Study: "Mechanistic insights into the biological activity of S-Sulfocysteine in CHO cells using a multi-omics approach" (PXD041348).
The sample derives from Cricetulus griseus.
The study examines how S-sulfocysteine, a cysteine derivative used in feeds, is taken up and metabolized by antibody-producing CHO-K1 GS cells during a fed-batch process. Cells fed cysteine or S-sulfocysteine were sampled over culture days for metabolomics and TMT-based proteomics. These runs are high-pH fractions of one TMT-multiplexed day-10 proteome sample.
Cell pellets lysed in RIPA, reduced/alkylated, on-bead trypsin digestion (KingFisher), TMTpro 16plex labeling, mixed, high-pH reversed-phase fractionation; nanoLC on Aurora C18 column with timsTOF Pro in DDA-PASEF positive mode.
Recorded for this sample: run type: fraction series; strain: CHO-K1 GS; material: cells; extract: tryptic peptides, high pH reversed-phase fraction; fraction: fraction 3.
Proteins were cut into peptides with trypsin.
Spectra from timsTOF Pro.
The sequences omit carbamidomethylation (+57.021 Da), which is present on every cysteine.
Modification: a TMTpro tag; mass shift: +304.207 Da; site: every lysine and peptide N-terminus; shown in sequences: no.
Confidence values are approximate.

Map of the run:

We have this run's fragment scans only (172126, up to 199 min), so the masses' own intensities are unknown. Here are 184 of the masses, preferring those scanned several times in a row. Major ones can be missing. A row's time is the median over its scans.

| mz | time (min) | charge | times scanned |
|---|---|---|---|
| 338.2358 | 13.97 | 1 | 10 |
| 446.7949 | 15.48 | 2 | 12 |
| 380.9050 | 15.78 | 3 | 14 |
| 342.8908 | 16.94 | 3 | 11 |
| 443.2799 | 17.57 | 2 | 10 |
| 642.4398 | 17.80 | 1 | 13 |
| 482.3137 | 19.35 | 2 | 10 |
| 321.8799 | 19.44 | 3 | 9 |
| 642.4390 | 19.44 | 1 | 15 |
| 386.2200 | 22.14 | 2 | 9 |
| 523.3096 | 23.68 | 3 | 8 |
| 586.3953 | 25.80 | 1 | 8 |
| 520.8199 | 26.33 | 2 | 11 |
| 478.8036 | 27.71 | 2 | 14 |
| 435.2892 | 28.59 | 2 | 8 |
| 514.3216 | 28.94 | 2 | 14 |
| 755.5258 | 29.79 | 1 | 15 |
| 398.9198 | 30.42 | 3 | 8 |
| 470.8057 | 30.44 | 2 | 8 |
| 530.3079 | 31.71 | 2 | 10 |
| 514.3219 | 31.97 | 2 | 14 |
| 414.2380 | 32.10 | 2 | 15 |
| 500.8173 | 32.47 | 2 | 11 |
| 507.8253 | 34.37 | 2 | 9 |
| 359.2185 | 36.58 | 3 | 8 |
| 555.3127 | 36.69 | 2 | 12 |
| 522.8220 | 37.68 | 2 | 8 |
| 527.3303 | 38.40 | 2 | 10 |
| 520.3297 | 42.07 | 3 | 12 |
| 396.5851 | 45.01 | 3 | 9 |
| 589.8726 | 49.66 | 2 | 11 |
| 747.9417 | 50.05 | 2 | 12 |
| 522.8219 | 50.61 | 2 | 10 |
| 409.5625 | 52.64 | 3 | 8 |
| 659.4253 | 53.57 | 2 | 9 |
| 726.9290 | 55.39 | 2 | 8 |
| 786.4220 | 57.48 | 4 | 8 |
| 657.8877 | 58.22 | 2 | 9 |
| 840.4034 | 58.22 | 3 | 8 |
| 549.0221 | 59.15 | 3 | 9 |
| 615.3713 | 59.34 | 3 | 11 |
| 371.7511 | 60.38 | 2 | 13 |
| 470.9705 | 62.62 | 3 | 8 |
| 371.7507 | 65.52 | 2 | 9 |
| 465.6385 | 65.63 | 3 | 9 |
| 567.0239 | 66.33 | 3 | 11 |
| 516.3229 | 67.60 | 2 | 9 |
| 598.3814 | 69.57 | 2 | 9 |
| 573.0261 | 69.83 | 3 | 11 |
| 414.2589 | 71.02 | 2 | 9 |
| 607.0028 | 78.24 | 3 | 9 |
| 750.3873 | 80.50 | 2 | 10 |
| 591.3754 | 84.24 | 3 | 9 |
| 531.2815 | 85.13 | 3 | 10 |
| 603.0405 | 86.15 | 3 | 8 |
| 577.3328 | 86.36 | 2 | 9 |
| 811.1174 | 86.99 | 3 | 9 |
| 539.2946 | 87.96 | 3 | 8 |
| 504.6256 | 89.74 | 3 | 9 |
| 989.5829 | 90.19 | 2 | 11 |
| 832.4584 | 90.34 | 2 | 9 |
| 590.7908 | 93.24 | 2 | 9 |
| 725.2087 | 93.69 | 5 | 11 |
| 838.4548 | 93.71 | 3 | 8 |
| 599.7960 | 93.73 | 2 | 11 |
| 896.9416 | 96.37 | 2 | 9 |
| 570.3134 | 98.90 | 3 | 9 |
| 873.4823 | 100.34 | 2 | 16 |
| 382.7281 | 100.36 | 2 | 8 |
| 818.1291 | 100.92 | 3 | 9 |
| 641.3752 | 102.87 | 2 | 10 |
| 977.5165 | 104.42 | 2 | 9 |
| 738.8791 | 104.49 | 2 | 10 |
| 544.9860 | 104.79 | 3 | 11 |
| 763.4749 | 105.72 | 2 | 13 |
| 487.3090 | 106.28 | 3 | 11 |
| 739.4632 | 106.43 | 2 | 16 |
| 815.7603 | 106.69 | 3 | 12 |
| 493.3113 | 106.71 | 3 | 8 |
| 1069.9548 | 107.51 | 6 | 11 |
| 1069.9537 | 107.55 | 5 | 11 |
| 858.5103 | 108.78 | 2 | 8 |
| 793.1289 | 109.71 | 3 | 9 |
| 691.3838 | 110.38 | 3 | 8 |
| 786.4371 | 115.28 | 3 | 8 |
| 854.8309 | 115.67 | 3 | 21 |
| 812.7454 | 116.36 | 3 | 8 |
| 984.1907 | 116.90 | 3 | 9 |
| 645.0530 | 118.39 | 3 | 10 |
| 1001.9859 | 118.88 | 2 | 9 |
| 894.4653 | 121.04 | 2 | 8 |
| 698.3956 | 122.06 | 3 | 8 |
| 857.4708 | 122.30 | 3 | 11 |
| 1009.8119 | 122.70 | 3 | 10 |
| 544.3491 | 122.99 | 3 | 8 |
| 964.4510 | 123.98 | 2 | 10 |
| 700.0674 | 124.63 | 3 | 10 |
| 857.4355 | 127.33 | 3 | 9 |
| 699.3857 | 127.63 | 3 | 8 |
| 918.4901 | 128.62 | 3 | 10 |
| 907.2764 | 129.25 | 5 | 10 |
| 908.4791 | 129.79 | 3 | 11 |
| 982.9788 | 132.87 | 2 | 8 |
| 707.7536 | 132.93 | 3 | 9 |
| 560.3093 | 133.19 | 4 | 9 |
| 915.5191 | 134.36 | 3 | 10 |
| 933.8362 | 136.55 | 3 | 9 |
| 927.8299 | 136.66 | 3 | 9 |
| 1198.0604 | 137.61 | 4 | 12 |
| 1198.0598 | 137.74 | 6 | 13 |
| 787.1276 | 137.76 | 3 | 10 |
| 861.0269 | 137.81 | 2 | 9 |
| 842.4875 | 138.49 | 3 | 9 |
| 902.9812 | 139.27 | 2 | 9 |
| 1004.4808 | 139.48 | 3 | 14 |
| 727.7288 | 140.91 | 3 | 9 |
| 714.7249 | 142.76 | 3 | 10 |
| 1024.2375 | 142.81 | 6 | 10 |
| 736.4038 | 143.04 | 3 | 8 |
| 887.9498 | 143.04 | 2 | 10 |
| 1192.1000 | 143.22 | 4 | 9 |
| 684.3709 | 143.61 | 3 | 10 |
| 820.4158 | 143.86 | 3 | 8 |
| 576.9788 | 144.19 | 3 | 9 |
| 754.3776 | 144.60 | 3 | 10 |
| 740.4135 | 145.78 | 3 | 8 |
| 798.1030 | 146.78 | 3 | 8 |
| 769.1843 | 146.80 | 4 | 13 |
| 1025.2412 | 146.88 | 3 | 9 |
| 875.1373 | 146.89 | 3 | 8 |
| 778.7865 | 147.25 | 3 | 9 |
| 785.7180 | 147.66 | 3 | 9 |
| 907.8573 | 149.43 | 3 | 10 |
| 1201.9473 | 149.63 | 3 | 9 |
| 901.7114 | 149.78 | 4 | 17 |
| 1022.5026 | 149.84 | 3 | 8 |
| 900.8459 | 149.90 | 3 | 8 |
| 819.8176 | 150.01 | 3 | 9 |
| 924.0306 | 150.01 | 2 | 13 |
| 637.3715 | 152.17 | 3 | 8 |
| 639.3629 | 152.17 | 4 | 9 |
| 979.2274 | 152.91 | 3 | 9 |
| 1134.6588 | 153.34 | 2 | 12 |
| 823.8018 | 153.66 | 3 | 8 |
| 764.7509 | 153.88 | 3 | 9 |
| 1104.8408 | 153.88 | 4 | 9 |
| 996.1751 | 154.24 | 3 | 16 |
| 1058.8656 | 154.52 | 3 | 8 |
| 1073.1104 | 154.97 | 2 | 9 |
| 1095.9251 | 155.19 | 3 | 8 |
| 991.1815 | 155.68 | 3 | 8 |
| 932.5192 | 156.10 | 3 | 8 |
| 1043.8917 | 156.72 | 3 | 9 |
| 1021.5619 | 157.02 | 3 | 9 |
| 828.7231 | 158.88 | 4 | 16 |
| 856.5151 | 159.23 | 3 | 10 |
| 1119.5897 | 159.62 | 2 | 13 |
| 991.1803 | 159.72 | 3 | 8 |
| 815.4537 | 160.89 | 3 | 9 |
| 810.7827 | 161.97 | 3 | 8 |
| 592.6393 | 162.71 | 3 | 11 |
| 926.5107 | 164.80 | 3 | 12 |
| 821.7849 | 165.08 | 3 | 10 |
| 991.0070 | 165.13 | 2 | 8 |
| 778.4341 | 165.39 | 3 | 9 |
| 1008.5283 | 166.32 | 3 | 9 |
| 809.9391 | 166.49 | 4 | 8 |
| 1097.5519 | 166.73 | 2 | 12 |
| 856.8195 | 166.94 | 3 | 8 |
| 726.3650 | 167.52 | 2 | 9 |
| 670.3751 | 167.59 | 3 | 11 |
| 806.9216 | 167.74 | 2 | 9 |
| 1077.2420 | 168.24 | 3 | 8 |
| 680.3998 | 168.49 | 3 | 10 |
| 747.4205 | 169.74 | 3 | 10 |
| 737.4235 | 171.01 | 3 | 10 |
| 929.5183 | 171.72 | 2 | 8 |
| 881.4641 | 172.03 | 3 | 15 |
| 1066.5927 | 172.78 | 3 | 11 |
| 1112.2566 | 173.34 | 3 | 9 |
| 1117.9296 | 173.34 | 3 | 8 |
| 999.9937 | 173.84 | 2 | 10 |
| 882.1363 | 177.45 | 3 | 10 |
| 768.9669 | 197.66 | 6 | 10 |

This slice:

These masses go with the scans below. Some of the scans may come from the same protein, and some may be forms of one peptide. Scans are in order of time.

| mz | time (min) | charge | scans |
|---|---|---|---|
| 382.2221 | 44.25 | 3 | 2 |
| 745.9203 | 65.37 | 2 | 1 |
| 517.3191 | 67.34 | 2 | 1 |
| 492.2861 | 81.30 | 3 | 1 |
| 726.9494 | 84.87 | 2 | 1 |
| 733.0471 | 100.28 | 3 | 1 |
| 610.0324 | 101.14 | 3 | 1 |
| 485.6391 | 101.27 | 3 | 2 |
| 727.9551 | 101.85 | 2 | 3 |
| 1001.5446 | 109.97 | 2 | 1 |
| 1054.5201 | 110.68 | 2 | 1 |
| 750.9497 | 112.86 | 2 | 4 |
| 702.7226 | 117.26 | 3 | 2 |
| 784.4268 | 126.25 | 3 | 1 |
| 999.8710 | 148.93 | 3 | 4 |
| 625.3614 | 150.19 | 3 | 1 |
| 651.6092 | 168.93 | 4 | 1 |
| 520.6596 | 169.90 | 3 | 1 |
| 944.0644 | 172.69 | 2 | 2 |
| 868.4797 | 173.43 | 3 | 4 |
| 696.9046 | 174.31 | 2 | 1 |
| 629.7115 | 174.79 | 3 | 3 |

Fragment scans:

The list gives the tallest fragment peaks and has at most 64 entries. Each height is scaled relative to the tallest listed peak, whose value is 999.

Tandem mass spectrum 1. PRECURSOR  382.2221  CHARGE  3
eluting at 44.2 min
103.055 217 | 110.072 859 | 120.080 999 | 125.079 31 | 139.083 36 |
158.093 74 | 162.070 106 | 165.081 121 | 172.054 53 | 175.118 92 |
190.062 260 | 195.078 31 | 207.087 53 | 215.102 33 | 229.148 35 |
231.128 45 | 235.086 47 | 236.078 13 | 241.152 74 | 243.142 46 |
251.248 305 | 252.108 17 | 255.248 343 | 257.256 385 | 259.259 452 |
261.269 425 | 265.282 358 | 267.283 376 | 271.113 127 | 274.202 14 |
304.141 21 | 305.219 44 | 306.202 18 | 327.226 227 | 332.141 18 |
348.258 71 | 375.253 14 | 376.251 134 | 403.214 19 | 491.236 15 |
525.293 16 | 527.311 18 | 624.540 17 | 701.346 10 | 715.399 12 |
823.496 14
Putative peptide: AFPNHVR
Assignment confidence: more likely than not
Next best: n/a
From: rRNA adenine N(6)-methyltransferase (A0A8C2MYZ0), if the peptide is right
Explained peaks:
m/z 175.118: y1+ +R
m/z 525.293: y4+ +NHV
m/z 376.251: b1+ +A
m/z 158.093: y1-NH3+
m/z 348.258: a1+
m/z 110.072: H immonium
m/z 120.080: F immonium

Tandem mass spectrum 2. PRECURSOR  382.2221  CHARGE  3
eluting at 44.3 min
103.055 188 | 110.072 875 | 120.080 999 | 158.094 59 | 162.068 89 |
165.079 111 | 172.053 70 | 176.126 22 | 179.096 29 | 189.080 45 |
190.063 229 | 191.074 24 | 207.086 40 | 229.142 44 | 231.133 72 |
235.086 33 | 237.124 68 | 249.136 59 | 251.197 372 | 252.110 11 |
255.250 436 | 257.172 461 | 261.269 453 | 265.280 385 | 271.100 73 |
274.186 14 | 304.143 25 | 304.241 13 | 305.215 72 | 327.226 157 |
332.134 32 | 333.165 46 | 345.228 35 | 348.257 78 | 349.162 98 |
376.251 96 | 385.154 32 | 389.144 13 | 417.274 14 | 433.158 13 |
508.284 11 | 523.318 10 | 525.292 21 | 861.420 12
Putative peptide: AFPNHVR
Assignment confidence: highly likely
Next best: n/a
From: rRNA adenine N(6)-methyltransferase (A0A8C2MYZ0)
Explained peaks:
m/z 274.186: y2+ +VR
m/z 525.292: y4+ +NH
m/z 376.251: b1+ +A
m/z 523.318: b2+ +F
m/z 158.094: y1-NH3+
m/z 348.257: a1+
m/z 349.162: internal-PNH
m/z 110.072: H immonium
m/z 120.080: F immonium
m/z 305.215: tag ion

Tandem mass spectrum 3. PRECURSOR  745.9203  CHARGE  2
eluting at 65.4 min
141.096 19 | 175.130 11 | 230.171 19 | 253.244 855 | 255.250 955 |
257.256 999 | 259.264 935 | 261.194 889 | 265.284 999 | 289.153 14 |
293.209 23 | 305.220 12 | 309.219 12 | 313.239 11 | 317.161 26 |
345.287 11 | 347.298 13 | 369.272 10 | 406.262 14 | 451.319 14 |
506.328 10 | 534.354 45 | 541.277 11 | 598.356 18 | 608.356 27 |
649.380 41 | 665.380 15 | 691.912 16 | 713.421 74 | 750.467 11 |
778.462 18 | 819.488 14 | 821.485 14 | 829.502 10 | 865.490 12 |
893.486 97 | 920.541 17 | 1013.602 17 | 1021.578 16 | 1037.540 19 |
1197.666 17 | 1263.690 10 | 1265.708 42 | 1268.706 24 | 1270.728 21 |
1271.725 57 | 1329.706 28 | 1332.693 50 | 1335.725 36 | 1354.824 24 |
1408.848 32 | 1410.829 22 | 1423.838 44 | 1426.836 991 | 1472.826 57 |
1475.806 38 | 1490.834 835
Putative peptide: TTTGLDM[Oxidation]K
Assignment confidence: highly likely
Next best: n/a
From: T-complex protein 1 subunit beta (Cct2, G3HZ42)
Explained peaks:
m/z 451.319: y1+ +K
m/z 598.356: y2+ +M[Oxidation]
m/z 406.262: b1+ +T
m/z 608.356: b3+ +TT
m/z 665.380: b4+ +G
m/z 778.462: b5+ +L
m/z 893.486: b6+ +D
m/z 534.354: y2-CH4SO+
m/z 649.380: y3-CH4SO+
m/z 819.488: y5-CH4SO+
m/z 920.541: y6-CH4SO+
m/z 1021.578: y7-CH4SO+
m/z 750.467: a5+
m/z 865.490: a6+
m/z 1490.834: precursor+

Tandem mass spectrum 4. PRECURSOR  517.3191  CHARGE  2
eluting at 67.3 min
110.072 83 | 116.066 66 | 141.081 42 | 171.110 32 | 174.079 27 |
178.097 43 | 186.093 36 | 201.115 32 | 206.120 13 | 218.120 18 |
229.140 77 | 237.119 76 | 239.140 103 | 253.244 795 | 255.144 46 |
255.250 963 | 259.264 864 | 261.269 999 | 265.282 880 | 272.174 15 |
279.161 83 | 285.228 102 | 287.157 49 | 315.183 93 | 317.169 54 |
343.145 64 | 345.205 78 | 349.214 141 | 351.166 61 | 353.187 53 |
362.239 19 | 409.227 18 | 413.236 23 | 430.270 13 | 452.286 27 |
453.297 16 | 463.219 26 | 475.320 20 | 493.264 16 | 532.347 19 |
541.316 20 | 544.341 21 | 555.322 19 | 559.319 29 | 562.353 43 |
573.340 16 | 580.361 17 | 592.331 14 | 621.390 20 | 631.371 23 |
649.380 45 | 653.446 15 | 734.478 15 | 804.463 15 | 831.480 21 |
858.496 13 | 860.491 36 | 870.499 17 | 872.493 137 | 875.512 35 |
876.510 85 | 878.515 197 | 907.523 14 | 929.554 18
Putative peptide: GISSLPR
Assignment confidence: highly likely
Next best: n/a
From: LIM domain only protein 7 isoform X2 (Lmo7, A0A9J7HDT4)
Explained peaks:
m/z 272.174: y2+ +PR
m/z 559.319: y5+ +SSL
m/z 362.239: b1+ +G
m/z 475.320: b2+ +I
m/z 562.353: b3+ +S
m/z 649.380: b4+ +S
m/z 255.144: y2-NH3+
m/z 541.316: y5-H2O+
m/z 544.341: b3-H2O+
m/z 631.371: b4-H2O+
m/z 621.390: a4+

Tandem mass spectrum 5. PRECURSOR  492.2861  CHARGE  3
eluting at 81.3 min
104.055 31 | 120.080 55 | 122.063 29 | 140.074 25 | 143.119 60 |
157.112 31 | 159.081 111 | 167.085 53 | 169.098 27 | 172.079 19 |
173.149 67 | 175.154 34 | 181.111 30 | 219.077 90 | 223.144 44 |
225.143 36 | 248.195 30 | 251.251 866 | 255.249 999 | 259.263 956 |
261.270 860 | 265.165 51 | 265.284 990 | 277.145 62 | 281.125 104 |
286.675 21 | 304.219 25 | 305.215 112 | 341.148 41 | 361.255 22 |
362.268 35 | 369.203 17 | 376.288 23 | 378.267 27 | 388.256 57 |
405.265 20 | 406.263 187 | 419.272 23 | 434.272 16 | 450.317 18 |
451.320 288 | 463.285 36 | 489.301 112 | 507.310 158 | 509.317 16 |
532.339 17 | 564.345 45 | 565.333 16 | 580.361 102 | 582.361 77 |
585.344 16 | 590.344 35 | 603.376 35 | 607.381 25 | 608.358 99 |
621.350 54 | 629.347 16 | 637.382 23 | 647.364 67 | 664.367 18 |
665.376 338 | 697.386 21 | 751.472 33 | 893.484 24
Against scan 3, the neutral mass is about 15.99 Da lighter. Shared peaks include that scan's b1+, b3+, b4+, b6+ and y1+. Shifted by that mass: scan 3's y2+ to 582.361.
Putative peptide: TTTGLDMK
Assignment confidence: almost certain
Next best: n/a
From: T-complex protein 1 subunit beta (Cct2, G3HZ42)
Explained peaks:
m/z 451.320: y1+ +K
m/z 582.361: y2+ +M
m/z 697.386: y3+ +D
m/z 406.263: b1+ +T
m/z 507.310: b2+ +T
m/z 608.358: b3+ +T
m/z 665.376: b4+ +G
m/z 893.484: b6+ +LD
m/z 565.333: y2-NH3+
m/z 489.301: b2-H2O+
m/z 590.344: b3-H2O+
m/z 647.364: b4-H2O+
m/z 378.267: a1+
m/z 580.361: a3+
m/z 637.382: a4+
m/z 104.055: M immonium
m/z 305.215: tag ion

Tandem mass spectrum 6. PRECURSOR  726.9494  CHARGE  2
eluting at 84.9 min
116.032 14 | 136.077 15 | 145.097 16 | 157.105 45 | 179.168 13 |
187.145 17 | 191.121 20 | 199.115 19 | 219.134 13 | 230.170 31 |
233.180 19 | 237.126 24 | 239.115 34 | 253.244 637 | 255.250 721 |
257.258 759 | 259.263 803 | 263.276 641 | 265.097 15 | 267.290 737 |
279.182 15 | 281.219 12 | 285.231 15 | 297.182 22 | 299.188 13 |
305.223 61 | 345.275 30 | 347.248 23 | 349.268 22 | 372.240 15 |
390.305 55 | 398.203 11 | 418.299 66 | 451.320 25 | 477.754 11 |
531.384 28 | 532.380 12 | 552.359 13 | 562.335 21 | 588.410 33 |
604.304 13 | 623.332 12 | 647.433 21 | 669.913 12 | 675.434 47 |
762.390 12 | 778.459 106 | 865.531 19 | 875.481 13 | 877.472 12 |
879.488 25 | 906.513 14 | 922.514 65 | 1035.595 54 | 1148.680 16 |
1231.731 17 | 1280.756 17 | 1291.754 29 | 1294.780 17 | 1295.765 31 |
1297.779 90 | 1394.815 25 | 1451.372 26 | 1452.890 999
Putative peptide: IIGSPETK
Assignment confidence: highly likely
Next best: n/a
From: LIM domain only protein 7 isoform X2 (Lmo7, A0A9J7HDT4)
Explained peaks:
m/z 451.320: y1+ +K
m/z 552.359: y2+ +T
m/z 778.459: y4+ +PE
m/z 922.514: y6+ +GS
m/z 1035.595: y7+ +I
m/z 418.299: b1+ +I
m/z 531.384: b2+ +I
m/z 588.410: b3+ +G
m/z 675.434: b4+ +S
m/z 390.305: a1+
m/z 1452.890: precursor+

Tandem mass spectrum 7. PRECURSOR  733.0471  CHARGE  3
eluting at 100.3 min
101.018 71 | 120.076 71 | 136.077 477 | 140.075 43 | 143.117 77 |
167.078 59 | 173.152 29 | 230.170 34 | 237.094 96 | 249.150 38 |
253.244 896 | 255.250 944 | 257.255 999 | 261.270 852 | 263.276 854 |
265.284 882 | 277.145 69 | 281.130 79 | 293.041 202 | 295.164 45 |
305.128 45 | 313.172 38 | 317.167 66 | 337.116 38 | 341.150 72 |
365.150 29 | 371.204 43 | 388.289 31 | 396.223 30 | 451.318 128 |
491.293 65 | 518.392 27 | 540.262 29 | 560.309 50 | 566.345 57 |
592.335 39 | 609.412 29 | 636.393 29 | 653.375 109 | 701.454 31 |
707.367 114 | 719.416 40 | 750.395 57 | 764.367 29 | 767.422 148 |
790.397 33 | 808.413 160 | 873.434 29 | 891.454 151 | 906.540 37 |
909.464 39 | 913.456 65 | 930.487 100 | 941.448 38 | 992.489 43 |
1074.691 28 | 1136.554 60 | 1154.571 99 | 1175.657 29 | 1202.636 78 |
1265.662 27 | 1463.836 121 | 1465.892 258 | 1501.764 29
Putative peptide: WTDTTTSGIYNSDK
Assignment confidence: almost certain
Next best: n/a
From: LIM domain only protein 7 isoform X2 (Lmo7, A0A9J7HDT4)
Explained peaks:
m/z 451.318: y1+ +K
m/z 566.345: y2+ +D
m/z 653.375: y3+ +S
m/z 767.422: y4+ +N
m/z 930.487: y5+ +Y
m/z 491.293: b1+ +W
m/z 592.335: b2+ +T
m/z 707.367: b3+ +D
m/z 808.413: b4+ +T
m/z 909.464: b5+ +T
m/z 1154.571: b8+ +TSG
m/z 750.395: y4-NH3+
m/z 913.456: y5-NH3+
m/z 790.397: b4-H2O+
m/z 891.454: b5-H2O+
m/z 992.489: b6-H2O+
m/z 1136.554: b8-H2O+
m/z 136.077: Y immonium

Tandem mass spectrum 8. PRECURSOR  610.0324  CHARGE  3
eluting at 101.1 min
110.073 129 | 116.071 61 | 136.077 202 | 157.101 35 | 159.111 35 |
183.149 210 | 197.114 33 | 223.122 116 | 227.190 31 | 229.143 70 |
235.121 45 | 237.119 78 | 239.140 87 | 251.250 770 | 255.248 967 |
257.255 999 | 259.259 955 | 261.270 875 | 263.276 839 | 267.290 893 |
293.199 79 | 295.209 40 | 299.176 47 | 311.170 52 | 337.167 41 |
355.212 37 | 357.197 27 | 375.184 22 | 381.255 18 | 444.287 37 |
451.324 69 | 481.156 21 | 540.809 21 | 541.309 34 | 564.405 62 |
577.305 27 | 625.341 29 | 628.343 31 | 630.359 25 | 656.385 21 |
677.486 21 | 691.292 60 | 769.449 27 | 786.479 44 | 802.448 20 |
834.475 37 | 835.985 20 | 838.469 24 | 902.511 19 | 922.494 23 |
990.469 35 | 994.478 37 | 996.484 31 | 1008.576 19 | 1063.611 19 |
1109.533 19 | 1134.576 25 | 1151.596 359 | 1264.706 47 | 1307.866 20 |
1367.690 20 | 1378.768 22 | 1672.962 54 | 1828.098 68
Putative peptide: RPIDSYDILK
Assignment confidence: highly likely
Next best: n/a
From: LIM domain only protein 7 isoform X2 (Lmo7, A0A9J7HDT4)
Explained peaks:
m/z 451.324: y1+ +K
m/z 564.405: y2+ +L
m/z 677.486: y3+ +I
m/z 786.479: b4+
m/z 1151.596: b7+ +SYD
m/z 1264.706: b8+ +I
m/z 769.449: b4-NH3+
m/z 1134.576: b7-NH3+
m/z 136.077: Y immonium

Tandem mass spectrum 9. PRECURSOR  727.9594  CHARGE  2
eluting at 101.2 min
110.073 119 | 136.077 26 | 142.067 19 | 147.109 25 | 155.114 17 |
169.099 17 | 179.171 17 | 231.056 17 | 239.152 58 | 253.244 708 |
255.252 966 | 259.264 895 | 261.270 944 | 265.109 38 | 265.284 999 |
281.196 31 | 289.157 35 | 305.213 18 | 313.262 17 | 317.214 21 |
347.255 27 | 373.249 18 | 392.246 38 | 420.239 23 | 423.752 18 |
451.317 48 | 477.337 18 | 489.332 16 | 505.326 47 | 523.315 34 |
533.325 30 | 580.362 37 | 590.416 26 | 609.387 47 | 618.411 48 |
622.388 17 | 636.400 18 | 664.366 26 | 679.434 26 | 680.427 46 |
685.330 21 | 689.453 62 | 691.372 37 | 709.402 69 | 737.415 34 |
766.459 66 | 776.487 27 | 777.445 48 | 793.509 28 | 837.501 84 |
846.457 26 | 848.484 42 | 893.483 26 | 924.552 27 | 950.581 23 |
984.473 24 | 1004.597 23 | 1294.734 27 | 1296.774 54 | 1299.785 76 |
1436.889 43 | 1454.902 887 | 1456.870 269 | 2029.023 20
Putative peptide: SLIASVEK
Assignment confidence: highly likely
Next best: n/a
From: Cullin-4B (A0A8C2LCL8)
Explained peaks:
m/z 451.317: y1+ +K
m/z 580.362: y2+ +E
m/z 679.434: y3+ +V
m/z 766.459: y4+ +S
m/z 837.501: y5+ +A
m/z 950.581: y6+ +I
m/z 392.246: b1+ +S
m/z 505.326: b2+ +L
m/z 618.411: b3+ +I
m/z 689.453: b4+ +A
m/z 776.487: b5+ +S
m/z 1004.597: b7+ +VE
m/z 477.337: a2+
m/z 590.416: a3+
m/z 1454.902: precursor+
m/z 305.213: tag ion
Likely also present: DIMLATGK (2+), giving b2+ 533.325, y3+ 609.387, b3+ 664.366, y4+ 680.427, b4+ 777.445, y5+ 793.509, b5+ 848.484, y6+ 924.552

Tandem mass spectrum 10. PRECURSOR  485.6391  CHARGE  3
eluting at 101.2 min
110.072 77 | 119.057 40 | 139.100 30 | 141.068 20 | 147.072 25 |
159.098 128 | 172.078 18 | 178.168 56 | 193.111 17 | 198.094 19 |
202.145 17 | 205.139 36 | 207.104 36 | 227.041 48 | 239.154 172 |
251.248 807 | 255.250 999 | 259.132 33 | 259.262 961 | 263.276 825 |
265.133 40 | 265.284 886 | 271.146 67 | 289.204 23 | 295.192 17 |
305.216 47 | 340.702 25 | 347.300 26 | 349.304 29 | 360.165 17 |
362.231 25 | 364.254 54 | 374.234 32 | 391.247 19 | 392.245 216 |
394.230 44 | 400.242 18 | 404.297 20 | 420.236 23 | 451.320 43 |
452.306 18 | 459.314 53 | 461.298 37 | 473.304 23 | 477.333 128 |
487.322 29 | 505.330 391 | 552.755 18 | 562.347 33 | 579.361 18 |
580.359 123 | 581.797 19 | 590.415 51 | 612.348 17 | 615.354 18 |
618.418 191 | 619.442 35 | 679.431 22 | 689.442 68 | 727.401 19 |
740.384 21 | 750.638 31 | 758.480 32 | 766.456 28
Same neutral mass as scan 9, in a different charge state and at about the same time. The peaks in common include scan 9's b1+, b2+, b3+, b4+, y1+, y2+, y3+ and y4+.
Putative peptide: SLIASVEK
Assignment confidence: almost certain
Next best: n/a
From: Cullin-4B (A0A8C2LCL8)
Explained peaks:
m/z 451.320: y1+ +K
m/z 580.359: y2+ +E
m/z 679.431: y3+ +V
m/z 766.456: y4+ +S
m/z 392.245: b1+ +S
m/z 505.330: b2+ +L
m/z 618.418: b3+ +I
m/z 689.442: b4+ +A
m/z 562.347: y2-H2O+
m/z 487.322: b2-H2O+
m/z 758.480: b5-H2O+
m/z 364.254: a1+
m/z 477.333: a2+
m/z 590.415: a3+
m/z 305.216: tag ion

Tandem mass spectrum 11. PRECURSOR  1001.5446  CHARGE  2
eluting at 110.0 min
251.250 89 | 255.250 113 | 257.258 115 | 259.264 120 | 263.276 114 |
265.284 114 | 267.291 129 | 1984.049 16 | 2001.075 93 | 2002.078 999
Putative peptide: FYQASTSELYGK
Assignment confidence: about even
Next best: n/a
From: GDP-mannose 4,6 dehydratase (GMDS, Q8K3X3), if the peptide is right
Explained peaks:
m/z 2002.078: precursor+

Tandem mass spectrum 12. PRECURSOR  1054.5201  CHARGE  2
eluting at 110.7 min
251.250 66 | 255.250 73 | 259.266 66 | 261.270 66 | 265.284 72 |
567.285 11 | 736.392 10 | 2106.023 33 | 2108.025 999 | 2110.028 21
Putative peptide: SWASPVYTETDGTFSR
Assignment confidence: about even
Next best: n/a
From: LIM domain only protein 7 isoform X2 (Lmo7, A0A9J7HDT4), if the peptide is right
Explained peaks:
m/z 567.285: y5+
m/z 736.392: b4+
m/z 2108.025: precursor+

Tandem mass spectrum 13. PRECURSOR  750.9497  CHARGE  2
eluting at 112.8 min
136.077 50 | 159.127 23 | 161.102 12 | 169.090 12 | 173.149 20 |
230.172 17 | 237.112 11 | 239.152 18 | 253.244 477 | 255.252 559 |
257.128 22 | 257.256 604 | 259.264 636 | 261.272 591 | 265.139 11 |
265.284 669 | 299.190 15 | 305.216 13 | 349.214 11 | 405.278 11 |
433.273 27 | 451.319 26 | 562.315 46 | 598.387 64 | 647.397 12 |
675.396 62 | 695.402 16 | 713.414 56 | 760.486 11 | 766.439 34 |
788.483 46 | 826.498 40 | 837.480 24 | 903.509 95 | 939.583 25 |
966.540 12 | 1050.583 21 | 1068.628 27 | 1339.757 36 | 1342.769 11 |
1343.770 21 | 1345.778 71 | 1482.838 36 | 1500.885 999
Putative peptide: QELLDFK
Assignment confidence: about even
Next best: QELIDFK (less likely)
From: Cullin-4B (A0A8C2LCL8)
Explained peaks (top candidate):
m/z 451.319: y1+ +K
m/z 598.387: y2+ +F
m/z 713.414: y3+ +D
m/z 826.498: y4+ +L
m/z 939.583: y5+ +L
m/z 1068.628: y6+ +E
m/z 433.273: b1+ +Q
m/z 562.315: b2+ +E
m/z 675.396: b3+ +L
m/z 788.483: b4+ +L
m/z 903.509: b5+ +D
m/z 1050.583: b6+ +F
m/z 695.402: y3-H2O+
m/z 405.278: a1+
m/z 760.486: a4+
m/z 1500.885: precursor+
m/z 305.216: tag ion

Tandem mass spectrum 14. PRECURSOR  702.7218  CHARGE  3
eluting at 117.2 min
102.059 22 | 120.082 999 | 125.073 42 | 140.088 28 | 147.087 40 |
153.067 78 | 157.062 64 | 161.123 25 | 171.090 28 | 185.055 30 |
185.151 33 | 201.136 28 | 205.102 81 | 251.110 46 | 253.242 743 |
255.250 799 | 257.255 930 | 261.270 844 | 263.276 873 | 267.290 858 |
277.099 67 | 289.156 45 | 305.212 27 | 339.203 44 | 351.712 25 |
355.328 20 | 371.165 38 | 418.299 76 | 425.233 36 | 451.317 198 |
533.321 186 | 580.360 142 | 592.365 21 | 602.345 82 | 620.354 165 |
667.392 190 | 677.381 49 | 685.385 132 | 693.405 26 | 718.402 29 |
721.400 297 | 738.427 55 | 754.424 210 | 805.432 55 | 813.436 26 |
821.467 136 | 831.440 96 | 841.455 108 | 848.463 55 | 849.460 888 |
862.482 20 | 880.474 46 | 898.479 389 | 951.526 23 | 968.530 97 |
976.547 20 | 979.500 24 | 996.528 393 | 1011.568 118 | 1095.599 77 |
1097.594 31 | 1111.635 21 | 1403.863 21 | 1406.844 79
Putative peptide: LDSTQFVLGSSSEK
Assignment confidence: almost certain
Next best: n/a
From: LIM domain only protein 7 isoform X2 (Lmo7, A0A9J7HDT4)
Explained peaks:
m/z 451.317: y1+ +K
m/z 580.360: y2+ +E
m/z 667.392: y3+ +S
m/z 754.424: y4+ +S
m/z 841.455: y5+ +S
m/z 898.479: y6+ +G
m/z 1011.568: y7+ +L
m/z 418.299: b1+ +L
m/z 533.321: b2+ +D
m/z 620.354: b3+ +S
m/z 721.400: b4+ +T
m/z 849.460: b5+ +Q
m/z 996.528: b6+ +F
m/z 1095.599: b7+ +V
m/z 880.474: y6-H2O+
m/z 602.345: b3-H2O+
m/z 831.440: b5-H2O+
m/z 979.500: b6-NH3+
m/z 592.365: a3+
m/z 693.405: a4+
m/z 821.467: a5+
m/z 968.530: a6+
m/z 120.082: F immonium
m/z 305.212: tag ion

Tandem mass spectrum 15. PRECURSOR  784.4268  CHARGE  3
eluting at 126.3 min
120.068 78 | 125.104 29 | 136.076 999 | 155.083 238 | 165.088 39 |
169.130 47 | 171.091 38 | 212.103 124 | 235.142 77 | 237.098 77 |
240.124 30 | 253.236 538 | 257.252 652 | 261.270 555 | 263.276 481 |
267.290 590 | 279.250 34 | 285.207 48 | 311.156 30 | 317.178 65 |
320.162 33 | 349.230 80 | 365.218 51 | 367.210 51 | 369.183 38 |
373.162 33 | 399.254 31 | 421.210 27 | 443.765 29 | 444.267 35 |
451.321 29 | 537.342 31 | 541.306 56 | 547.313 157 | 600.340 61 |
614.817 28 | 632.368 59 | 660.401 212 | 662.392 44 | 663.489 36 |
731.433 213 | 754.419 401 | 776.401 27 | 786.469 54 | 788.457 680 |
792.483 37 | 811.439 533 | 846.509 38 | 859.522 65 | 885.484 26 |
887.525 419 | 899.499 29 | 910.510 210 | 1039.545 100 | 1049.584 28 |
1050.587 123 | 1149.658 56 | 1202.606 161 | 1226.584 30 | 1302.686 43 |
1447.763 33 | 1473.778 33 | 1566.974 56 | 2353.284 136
Putative peptide: AGNLAGVYVYEVGPGPGGITR
Assignment confidence: almost certain
Next best: n/a
From: rRNA adenine N(6)-methyltransferase (A0A8C2MYZ0)
Explained peaks:
m/z 600.340: y6+
m/z 754.419: y8+ +PG
m/z 811.439: y9+ +G
m/z 910.510: y10+ +V
m/z 1039.545: y11+ +E
m/z 1202.606: y12+ +Y
m/z 547.313: b3+ +AGN
m/z 660.401: b4+ +L
m/z 731.433: b5+ +A
m/z 788.457: b6+ +G
m/z 887.525: b7+ +V
m/z 1050.587: b8+ +Y
m/z 1149.658: b9+ +V
m/z 212.103: internal-GPG
m/z 320.162: internal-GVY
m/z 136.076: Y immonium

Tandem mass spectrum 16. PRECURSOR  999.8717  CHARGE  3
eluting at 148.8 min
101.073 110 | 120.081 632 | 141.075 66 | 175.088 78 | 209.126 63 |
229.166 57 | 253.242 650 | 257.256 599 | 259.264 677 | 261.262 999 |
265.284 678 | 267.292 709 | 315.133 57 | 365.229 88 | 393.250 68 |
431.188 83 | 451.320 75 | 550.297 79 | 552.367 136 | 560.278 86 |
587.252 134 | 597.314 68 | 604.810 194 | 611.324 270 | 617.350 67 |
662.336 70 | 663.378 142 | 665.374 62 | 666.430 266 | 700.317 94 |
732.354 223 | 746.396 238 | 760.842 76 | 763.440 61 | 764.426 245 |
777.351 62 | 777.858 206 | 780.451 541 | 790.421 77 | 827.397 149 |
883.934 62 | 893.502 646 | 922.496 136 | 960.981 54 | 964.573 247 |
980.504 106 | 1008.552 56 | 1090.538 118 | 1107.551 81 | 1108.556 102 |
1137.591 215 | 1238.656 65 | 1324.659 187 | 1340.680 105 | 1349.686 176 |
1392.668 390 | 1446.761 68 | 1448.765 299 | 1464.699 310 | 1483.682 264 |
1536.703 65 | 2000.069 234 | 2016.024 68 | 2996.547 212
Putative peptide: GSPAEFSQLQVDDEILAINNTK
Assignment confidence: highly likely
Next best: n/a
From: LIM domain only protein 7 isoform X2 (Lmo7, A0A9J7HDT4)
Explained peaks:
m/z 451.320: y1+ +K
m/z 552.367: y2+ +T
m/z 780.451: y4+ +NN
m/z 964.573: y6+ +AI
m/z 617.350: b4+
m/z 746.396: b5+ +E
m/z 980.504: b7+ +FS
m/z 1108.556: b8+ +Q
m/z 1349.686: b10+ +LQ
m/z 1448.765: b11+ +V
m/z 2000.069: y15-H2O+
m/z 1090.538: b8-H2O+
m/z 2016.024: b16-H2O+
m/z 120.081: F immonium

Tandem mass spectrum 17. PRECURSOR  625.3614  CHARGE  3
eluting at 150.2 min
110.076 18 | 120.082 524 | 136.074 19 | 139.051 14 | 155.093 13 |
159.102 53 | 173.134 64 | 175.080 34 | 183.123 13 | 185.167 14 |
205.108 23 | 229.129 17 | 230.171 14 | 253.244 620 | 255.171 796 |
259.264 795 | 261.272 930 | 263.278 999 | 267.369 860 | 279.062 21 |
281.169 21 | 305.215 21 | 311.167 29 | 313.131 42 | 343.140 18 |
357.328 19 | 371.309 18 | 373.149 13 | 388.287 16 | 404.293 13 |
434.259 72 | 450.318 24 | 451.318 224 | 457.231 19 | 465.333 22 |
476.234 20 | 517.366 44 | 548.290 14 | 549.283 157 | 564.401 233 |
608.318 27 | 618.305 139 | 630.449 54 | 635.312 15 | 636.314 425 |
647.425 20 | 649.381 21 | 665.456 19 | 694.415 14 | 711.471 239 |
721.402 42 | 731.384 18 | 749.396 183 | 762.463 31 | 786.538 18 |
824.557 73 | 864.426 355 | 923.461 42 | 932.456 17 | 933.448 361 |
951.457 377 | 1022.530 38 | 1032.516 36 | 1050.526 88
Putative peptide: EDSLDSVLFLK
Assignment confidence: almost certain
Next best: n/a
From: Cullin-4B (A0A8C2LCL8)
Explained peaks:
m/z 451.318: y1+ +K
m/z 564.401: y2+ +L
m/z 711.471: y3+ +F
m/z 824.557: y4+ +L
m/z 434.259: b1+ +E
m/z 549.283: b2+ +D
m/z 636.314: b3+ +S
m/z 749.396: b4+ +L
m/z 864.426: b5+ +D
m/z 951.457: b6+ +S
m/z 1050.526: b7+ +V
m/z 618.305: b3-H2O+
m/z 731.384: b4-H2O+
m/z 933.448: b6-H2O+
m/z 1032.516: b7-H2O+
m/z 608.318: a3+
m/z 721.402: a4+
m/z 923.461: a6+
m/z 1022.530: a7+
m/z 120.082: F immonium
m/z 305.215: tag ion

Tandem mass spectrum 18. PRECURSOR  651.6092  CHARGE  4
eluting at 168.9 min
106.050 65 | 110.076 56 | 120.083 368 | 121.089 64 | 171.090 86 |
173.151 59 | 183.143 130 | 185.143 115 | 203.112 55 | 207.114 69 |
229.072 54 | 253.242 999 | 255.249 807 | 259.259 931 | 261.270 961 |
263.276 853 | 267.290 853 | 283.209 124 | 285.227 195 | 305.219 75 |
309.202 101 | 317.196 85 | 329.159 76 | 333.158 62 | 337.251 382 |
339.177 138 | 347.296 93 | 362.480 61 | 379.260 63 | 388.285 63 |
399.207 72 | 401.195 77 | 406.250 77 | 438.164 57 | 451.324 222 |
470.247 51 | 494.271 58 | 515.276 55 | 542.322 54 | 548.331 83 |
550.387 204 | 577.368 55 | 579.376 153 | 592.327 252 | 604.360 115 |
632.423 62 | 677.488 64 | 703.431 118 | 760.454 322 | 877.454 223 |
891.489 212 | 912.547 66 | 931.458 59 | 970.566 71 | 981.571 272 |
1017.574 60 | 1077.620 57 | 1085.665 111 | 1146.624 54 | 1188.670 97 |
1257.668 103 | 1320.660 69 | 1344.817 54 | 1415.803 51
Putative peptide: EGTIGDMAVLGITESFQVK
Assignment confidence: highly likely
Next best: n/a
From: T-complex protein 1 subunit beta (Cct2, G3HZ42)
Explained peaks:
m/z 451.324: y1+ +K
m/z 550.387: y2+ +V
m/z 912.547: y5+ +SFQ
m/z 592.327: b3+ +EGT
m/z 877.454: b6+ +IGD
m/z 120.083: F immonium

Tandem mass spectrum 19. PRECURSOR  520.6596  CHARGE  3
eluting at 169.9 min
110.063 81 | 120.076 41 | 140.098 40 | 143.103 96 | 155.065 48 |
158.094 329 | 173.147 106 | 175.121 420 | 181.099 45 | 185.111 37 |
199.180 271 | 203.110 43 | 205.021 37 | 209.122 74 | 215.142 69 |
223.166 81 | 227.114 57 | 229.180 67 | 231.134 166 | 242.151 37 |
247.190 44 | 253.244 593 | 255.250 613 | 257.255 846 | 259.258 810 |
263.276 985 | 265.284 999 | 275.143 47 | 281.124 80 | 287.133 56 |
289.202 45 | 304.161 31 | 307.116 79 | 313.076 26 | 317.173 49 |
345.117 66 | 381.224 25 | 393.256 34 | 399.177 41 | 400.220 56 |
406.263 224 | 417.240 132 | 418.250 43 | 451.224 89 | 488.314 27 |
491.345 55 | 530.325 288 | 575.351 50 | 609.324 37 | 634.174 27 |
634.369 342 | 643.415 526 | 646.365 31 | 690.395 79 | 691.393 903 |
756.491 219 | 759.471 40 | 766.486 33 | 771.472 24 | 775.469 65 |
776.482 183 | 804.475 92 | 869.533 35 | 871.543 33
Putative peptide: TIDGILLLIER
Assignment confidence: almost certain
Next best: n/a
From: Cullin-4B (A0A8C2LCL8)
Explained peaks:
m/z 175.121: y1+ +R
m/z 304.161: y2+ +E
m/z 417.240: y3+ +I
m/z 530.325: y4+ +L
m/z 643.415: y5+ +L
m/z 756.491: y6+ +L
m/z 406.263: b1+ +T
m/z 634.369: b3+ +ID
m/z 691.393: b4+ +G
m/z 804.475: b5+ +I
m/z 158.094: y1-NH3+
m/z 287.133: y2-NH3+
m/z 400.220: y3-NH3+
m/z 491.345: a2+
m/z 776.482: a5+

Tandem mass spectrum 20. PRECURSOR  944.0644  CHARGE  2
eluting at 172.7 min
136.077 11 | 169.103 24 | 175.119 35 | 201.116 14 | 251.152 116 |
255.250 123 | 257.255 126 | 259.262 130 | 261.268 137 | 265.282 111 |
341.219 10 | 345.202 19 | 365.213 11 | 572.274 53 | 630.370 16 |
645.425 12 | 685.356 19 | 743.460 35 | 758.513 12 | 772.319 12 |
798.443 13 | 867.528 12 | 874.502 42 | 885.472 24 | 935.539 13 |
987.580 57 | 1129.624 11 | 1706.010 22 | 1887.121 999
Putative peptide: QVLLSAAEAAEVILR
Assignment confidence: about even
Next best: n/a
From: T-complex protein 1 subunit beta (Cct2, G3HZ42), if the peptide is right
Explained peaks:
m/z 175.119: y1+ +R
m/z 1129.624: y11+
m/z 645.425: b3+ +QVL
m/z 758.513: b4+ +L
m/z 935.539: precursor-NH3++
m/z 1887.121: precursor+
Likely also present: EPVLMLPASLCQDALSLLPGQDR (3+), giving b4+ 743.460, y7+ 798.443, b5+ 874.502, b6+ 987.580

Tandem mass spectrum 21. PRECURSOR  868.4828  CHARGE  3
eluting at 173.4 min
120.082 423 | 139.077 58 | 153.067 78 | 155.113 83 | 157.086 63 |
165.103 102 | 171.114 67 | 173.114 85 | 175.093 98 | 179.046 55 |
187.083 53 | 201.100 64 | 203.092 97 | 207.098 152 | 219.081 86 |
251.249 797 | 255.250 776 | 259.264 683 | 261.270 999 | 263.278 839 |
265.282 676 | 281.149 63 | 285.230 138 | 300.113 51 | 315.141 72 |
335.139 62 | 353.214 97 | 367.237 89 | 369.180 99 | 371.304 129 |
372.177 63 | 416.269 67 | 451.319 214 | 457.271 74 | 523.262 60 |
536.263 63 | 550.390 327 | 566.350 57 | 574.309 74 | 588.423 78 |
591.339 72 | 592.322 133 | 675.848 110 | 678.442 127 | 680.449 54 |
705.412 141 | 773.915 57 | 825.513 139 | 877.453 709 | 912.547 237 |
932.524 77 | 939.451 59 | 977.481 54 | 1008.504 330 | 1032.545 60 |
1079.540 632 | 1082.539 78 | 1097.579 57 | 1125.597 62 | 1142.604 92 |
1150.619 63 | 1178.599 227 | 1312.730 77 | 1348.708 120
The same neutral mass as scan 18, at another charge, but 4 min later. The peaks in common include scan 18's b3+, b6+, y1+, y2+ and y5+.
Putative peptide: EGTIGDMAVLGITESFQVK
Assignment confidence: almost certain
Next best: n/a
From: T-complex protein 1 subunit beta (Cct2, G3HZ42)
Explained peaks:
m/z 451.319: y1+ +K
m/z 550.390: y2+ +V
m/z 678.442: y3+ +Q
m/z 825.513: y4+ +F
m/z 912.547: y5+ +S
m/z 1312.730: y9+
m/z 592.322: b3+ +EGT
m/z 705.412: b4+ +I
m/z 877.453: b6+ +GD
m/z 1008.504: b7+ +M
m/z 1079.540: b8+ +A
m/z 1178.599: b9+ +V
m/z 1348.708: b11+ +LG
m/z 1125.597: y7-NH3+
m/z 574.309: b3-H2O+
m/z 120.082: F immonium

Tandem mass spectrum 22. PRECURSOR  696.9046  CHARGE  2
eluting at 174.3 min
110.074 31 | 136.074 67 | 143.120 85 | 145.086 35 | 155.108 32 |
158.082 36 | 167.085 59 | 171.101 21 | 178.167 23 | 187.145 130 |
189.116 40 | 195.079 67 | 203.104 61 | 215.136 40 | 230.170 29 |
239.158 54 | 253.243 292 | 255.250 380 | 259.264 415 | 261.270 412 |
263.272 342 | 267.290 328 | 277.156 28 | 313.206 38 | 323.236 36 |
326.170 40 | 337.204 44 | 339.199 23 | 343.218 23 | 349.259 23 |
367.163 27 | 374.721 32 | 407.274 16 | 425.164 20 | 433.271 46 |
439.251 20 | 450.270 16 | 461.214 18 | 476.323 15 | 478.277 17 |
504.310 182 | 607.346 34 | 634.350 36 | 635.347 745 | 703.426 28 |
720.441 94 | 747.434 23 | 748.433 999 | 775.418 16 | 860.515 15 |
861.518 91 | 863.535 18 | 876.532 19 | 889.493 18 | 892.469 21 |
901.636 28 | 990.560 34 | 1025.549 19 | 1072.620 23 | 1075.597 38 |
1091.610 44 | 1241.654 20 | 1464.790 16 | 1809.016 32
Putative peptide: GAAMIIETLGL
Assignment confidence: almost certain
Next best: n/a
From: LIM domain only protein 7 isoform X2 (Lmo7, A0A9J7HDT4)
Explained peaks:
m/z 889.493: y8+
m/z 433.271: b2+ +GA
m/z 504.310: b3+ +A
m/z 635.347: b4+ +M
m/z 748.433: b5+ +I
m/z 861.518: b6+ +I
m/z 990.560: b7+ +E
m/z 1091.610: b8+ +T
m/z 720.441: a5+

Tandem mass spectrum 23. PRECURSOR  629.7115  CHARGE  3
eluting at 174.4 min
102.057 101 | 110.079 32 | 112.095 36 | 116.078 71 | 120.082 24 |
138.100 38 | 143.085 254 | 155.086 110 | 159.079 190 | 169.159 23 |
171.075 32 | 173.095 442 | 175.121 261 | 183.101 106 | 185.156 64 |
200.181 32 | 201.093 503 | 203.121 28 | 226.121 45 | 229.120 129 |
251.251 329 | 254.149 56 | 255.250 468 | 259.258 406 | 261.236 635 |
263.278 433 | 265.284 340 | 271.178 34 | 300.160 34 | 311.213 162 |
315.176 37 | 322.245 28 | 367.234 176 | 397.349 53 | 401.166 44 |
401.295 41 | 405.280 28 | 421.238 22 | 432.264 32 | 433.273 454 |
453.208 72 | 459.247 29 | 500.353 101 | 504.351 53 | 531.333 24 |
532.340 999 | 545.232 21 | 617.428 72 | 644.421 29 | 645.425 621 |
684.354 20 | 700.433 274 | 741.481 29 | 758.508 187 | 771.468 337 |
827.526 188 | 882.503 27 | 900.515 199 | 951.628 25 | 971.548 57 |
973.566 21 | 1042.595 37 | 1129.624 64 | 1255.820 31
Putative peptide: QVLLSAAEAAEVILR
Assignment confidence: almost certain
Next best: n/a
From: T-complex protein 1 subunit beta (Cct2, G3HZ42)
Explained peaks:
m/z 175.121: y1+ +R
m/z 401.295: y3+ +IL
m/z 500.353: y4+ +V
m/z 700.433: y6+ +AE
m/z 771.468: y7+ +A
m/z 900.515: y8+ +E
m/z 971.548: y9+ +A
m/z 1042.595: y10+ +A
m/z 1129.624: y11+ +S
m/z 433.273: b1+ +Q
m/z 532.340: b2+ +V
m/z 645.425: b3+ +L
m/z 758.508: b4+ +L
m/z 271.178: y2-NH3+
m/z 882.503: y8-H2O+
m/z 741.481: b4-NH3+
m/z 827.526: b5-H2O+
m/z 405.280: a1+
m/z 504.351: a2+
m/z 617.428: a3+
m/z 229.120: internal-EV
m/z 401.166: internal-EAAE

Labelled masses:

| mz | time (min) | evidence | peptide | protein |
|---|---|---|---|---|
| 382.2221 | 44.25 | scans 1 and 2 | AFPNHVR | rRNA adenine N(6)-methyltransferase (A0A8C2MYZ0) |
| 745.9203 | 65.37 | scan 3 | TTTGLDM[Oxidation]K | Cct2 |
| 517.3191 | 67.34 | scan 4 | GISSLPR | Lmo7 |
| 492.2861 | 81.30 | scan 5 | TTTGLDMK | Cct2 |
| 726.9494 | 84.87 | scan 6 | IIGSPETK | Lmo7 |
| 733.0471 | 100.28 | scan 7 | WTDTTTSGIYNSDK | Lmo7 |
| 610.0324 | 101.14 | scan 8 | RPIDSYDILK | Lmo7 |
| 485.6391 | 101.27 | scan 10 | SLIASVEK | Cullin-4B (A0A8C2LCL8) |
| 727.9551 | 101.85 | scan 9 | SLIASVEK | Cullin-4B (A0A8C2LCL8) |
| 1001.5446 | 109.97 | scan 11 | FYQASTSELYGK (uncertain) | GMDS, if the peptide is right |
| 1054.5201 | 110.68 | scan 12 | SWASPVYTETDGTFSR (uncertain) | Lmo7, if the peptide is right |
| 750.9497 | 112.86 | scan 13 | QELLDFK (I or L uncertain) | Cullin-4B (A0A8C2LCL8) |
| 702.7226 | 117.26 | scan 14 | LDSTQFVLGSSSEK | Lmo7 |
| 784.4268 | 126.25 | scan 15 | AGNLAGVYVYEVGPGPGGITR | rRNA adenine N(6)-methyltransferase (A0A8C2MYZ0) |
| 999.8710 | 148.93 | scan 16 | GSPAEFSQLQVDDEILAINNTK | Lmo7 |
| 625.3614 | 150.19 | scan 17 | EDSLDSVLFLK | Cullin-4B (A0A8C2LCL8) |
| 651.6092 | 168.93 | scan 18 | EGTIGDMAVLGITESFQVK | Cct2 |
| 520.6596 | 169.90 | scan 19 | TIDGILLLIER | Cullin-4B (A0A8C2LCL8) |
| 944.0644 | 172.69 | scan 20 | QVLLSAAEAAEVILR (uncertain) | Cct2, if the peptide is right |
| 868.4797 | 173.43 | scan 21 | EGTIGDMAVLGITESFQVK | Cct2 |
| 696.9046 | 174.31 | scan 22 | GAAMIIETLGL | Lmo7 |
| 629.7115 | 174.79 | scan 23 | QVLLSAAEAAEVILR | Cct2 |

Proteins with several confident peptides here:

- Scans 2 and 15: 2 peptides of rRNA adenine N(6)-methyltransferase (A0A8C2MYZ0). These scans cover residues 51-71 and 120-126 of its 344 residues. Scan 1 may belong here too.
- Scans 3, 5, 18, 21 and 23: 3 peptides of T-complex protein 1 subunit beta (Cct2, G3HZ42). These scans cover residues 474-500 and 502-516 of its 535 residues. Scan 20 may belong here too.
- Scans 4, 6, 7, 8, 14, 16 and 22: 7 peptides of LIM domain only protein 7 isoform X2 (Lmo7, A0A9J7HDT4). These scans cover residues 342-348, 380-393, 491-512, 570-591, 867-876 and 1093-1103 of its 1152 residues. Scan 12 may belong here too.
- Scans 9, 10, 13, 17 and 19: 4 peptides of Cullin-4B (A0A8C2LCL8). These scans cover residues 334-344, 403-413, 496-503 and 574-580 of its 970 residues.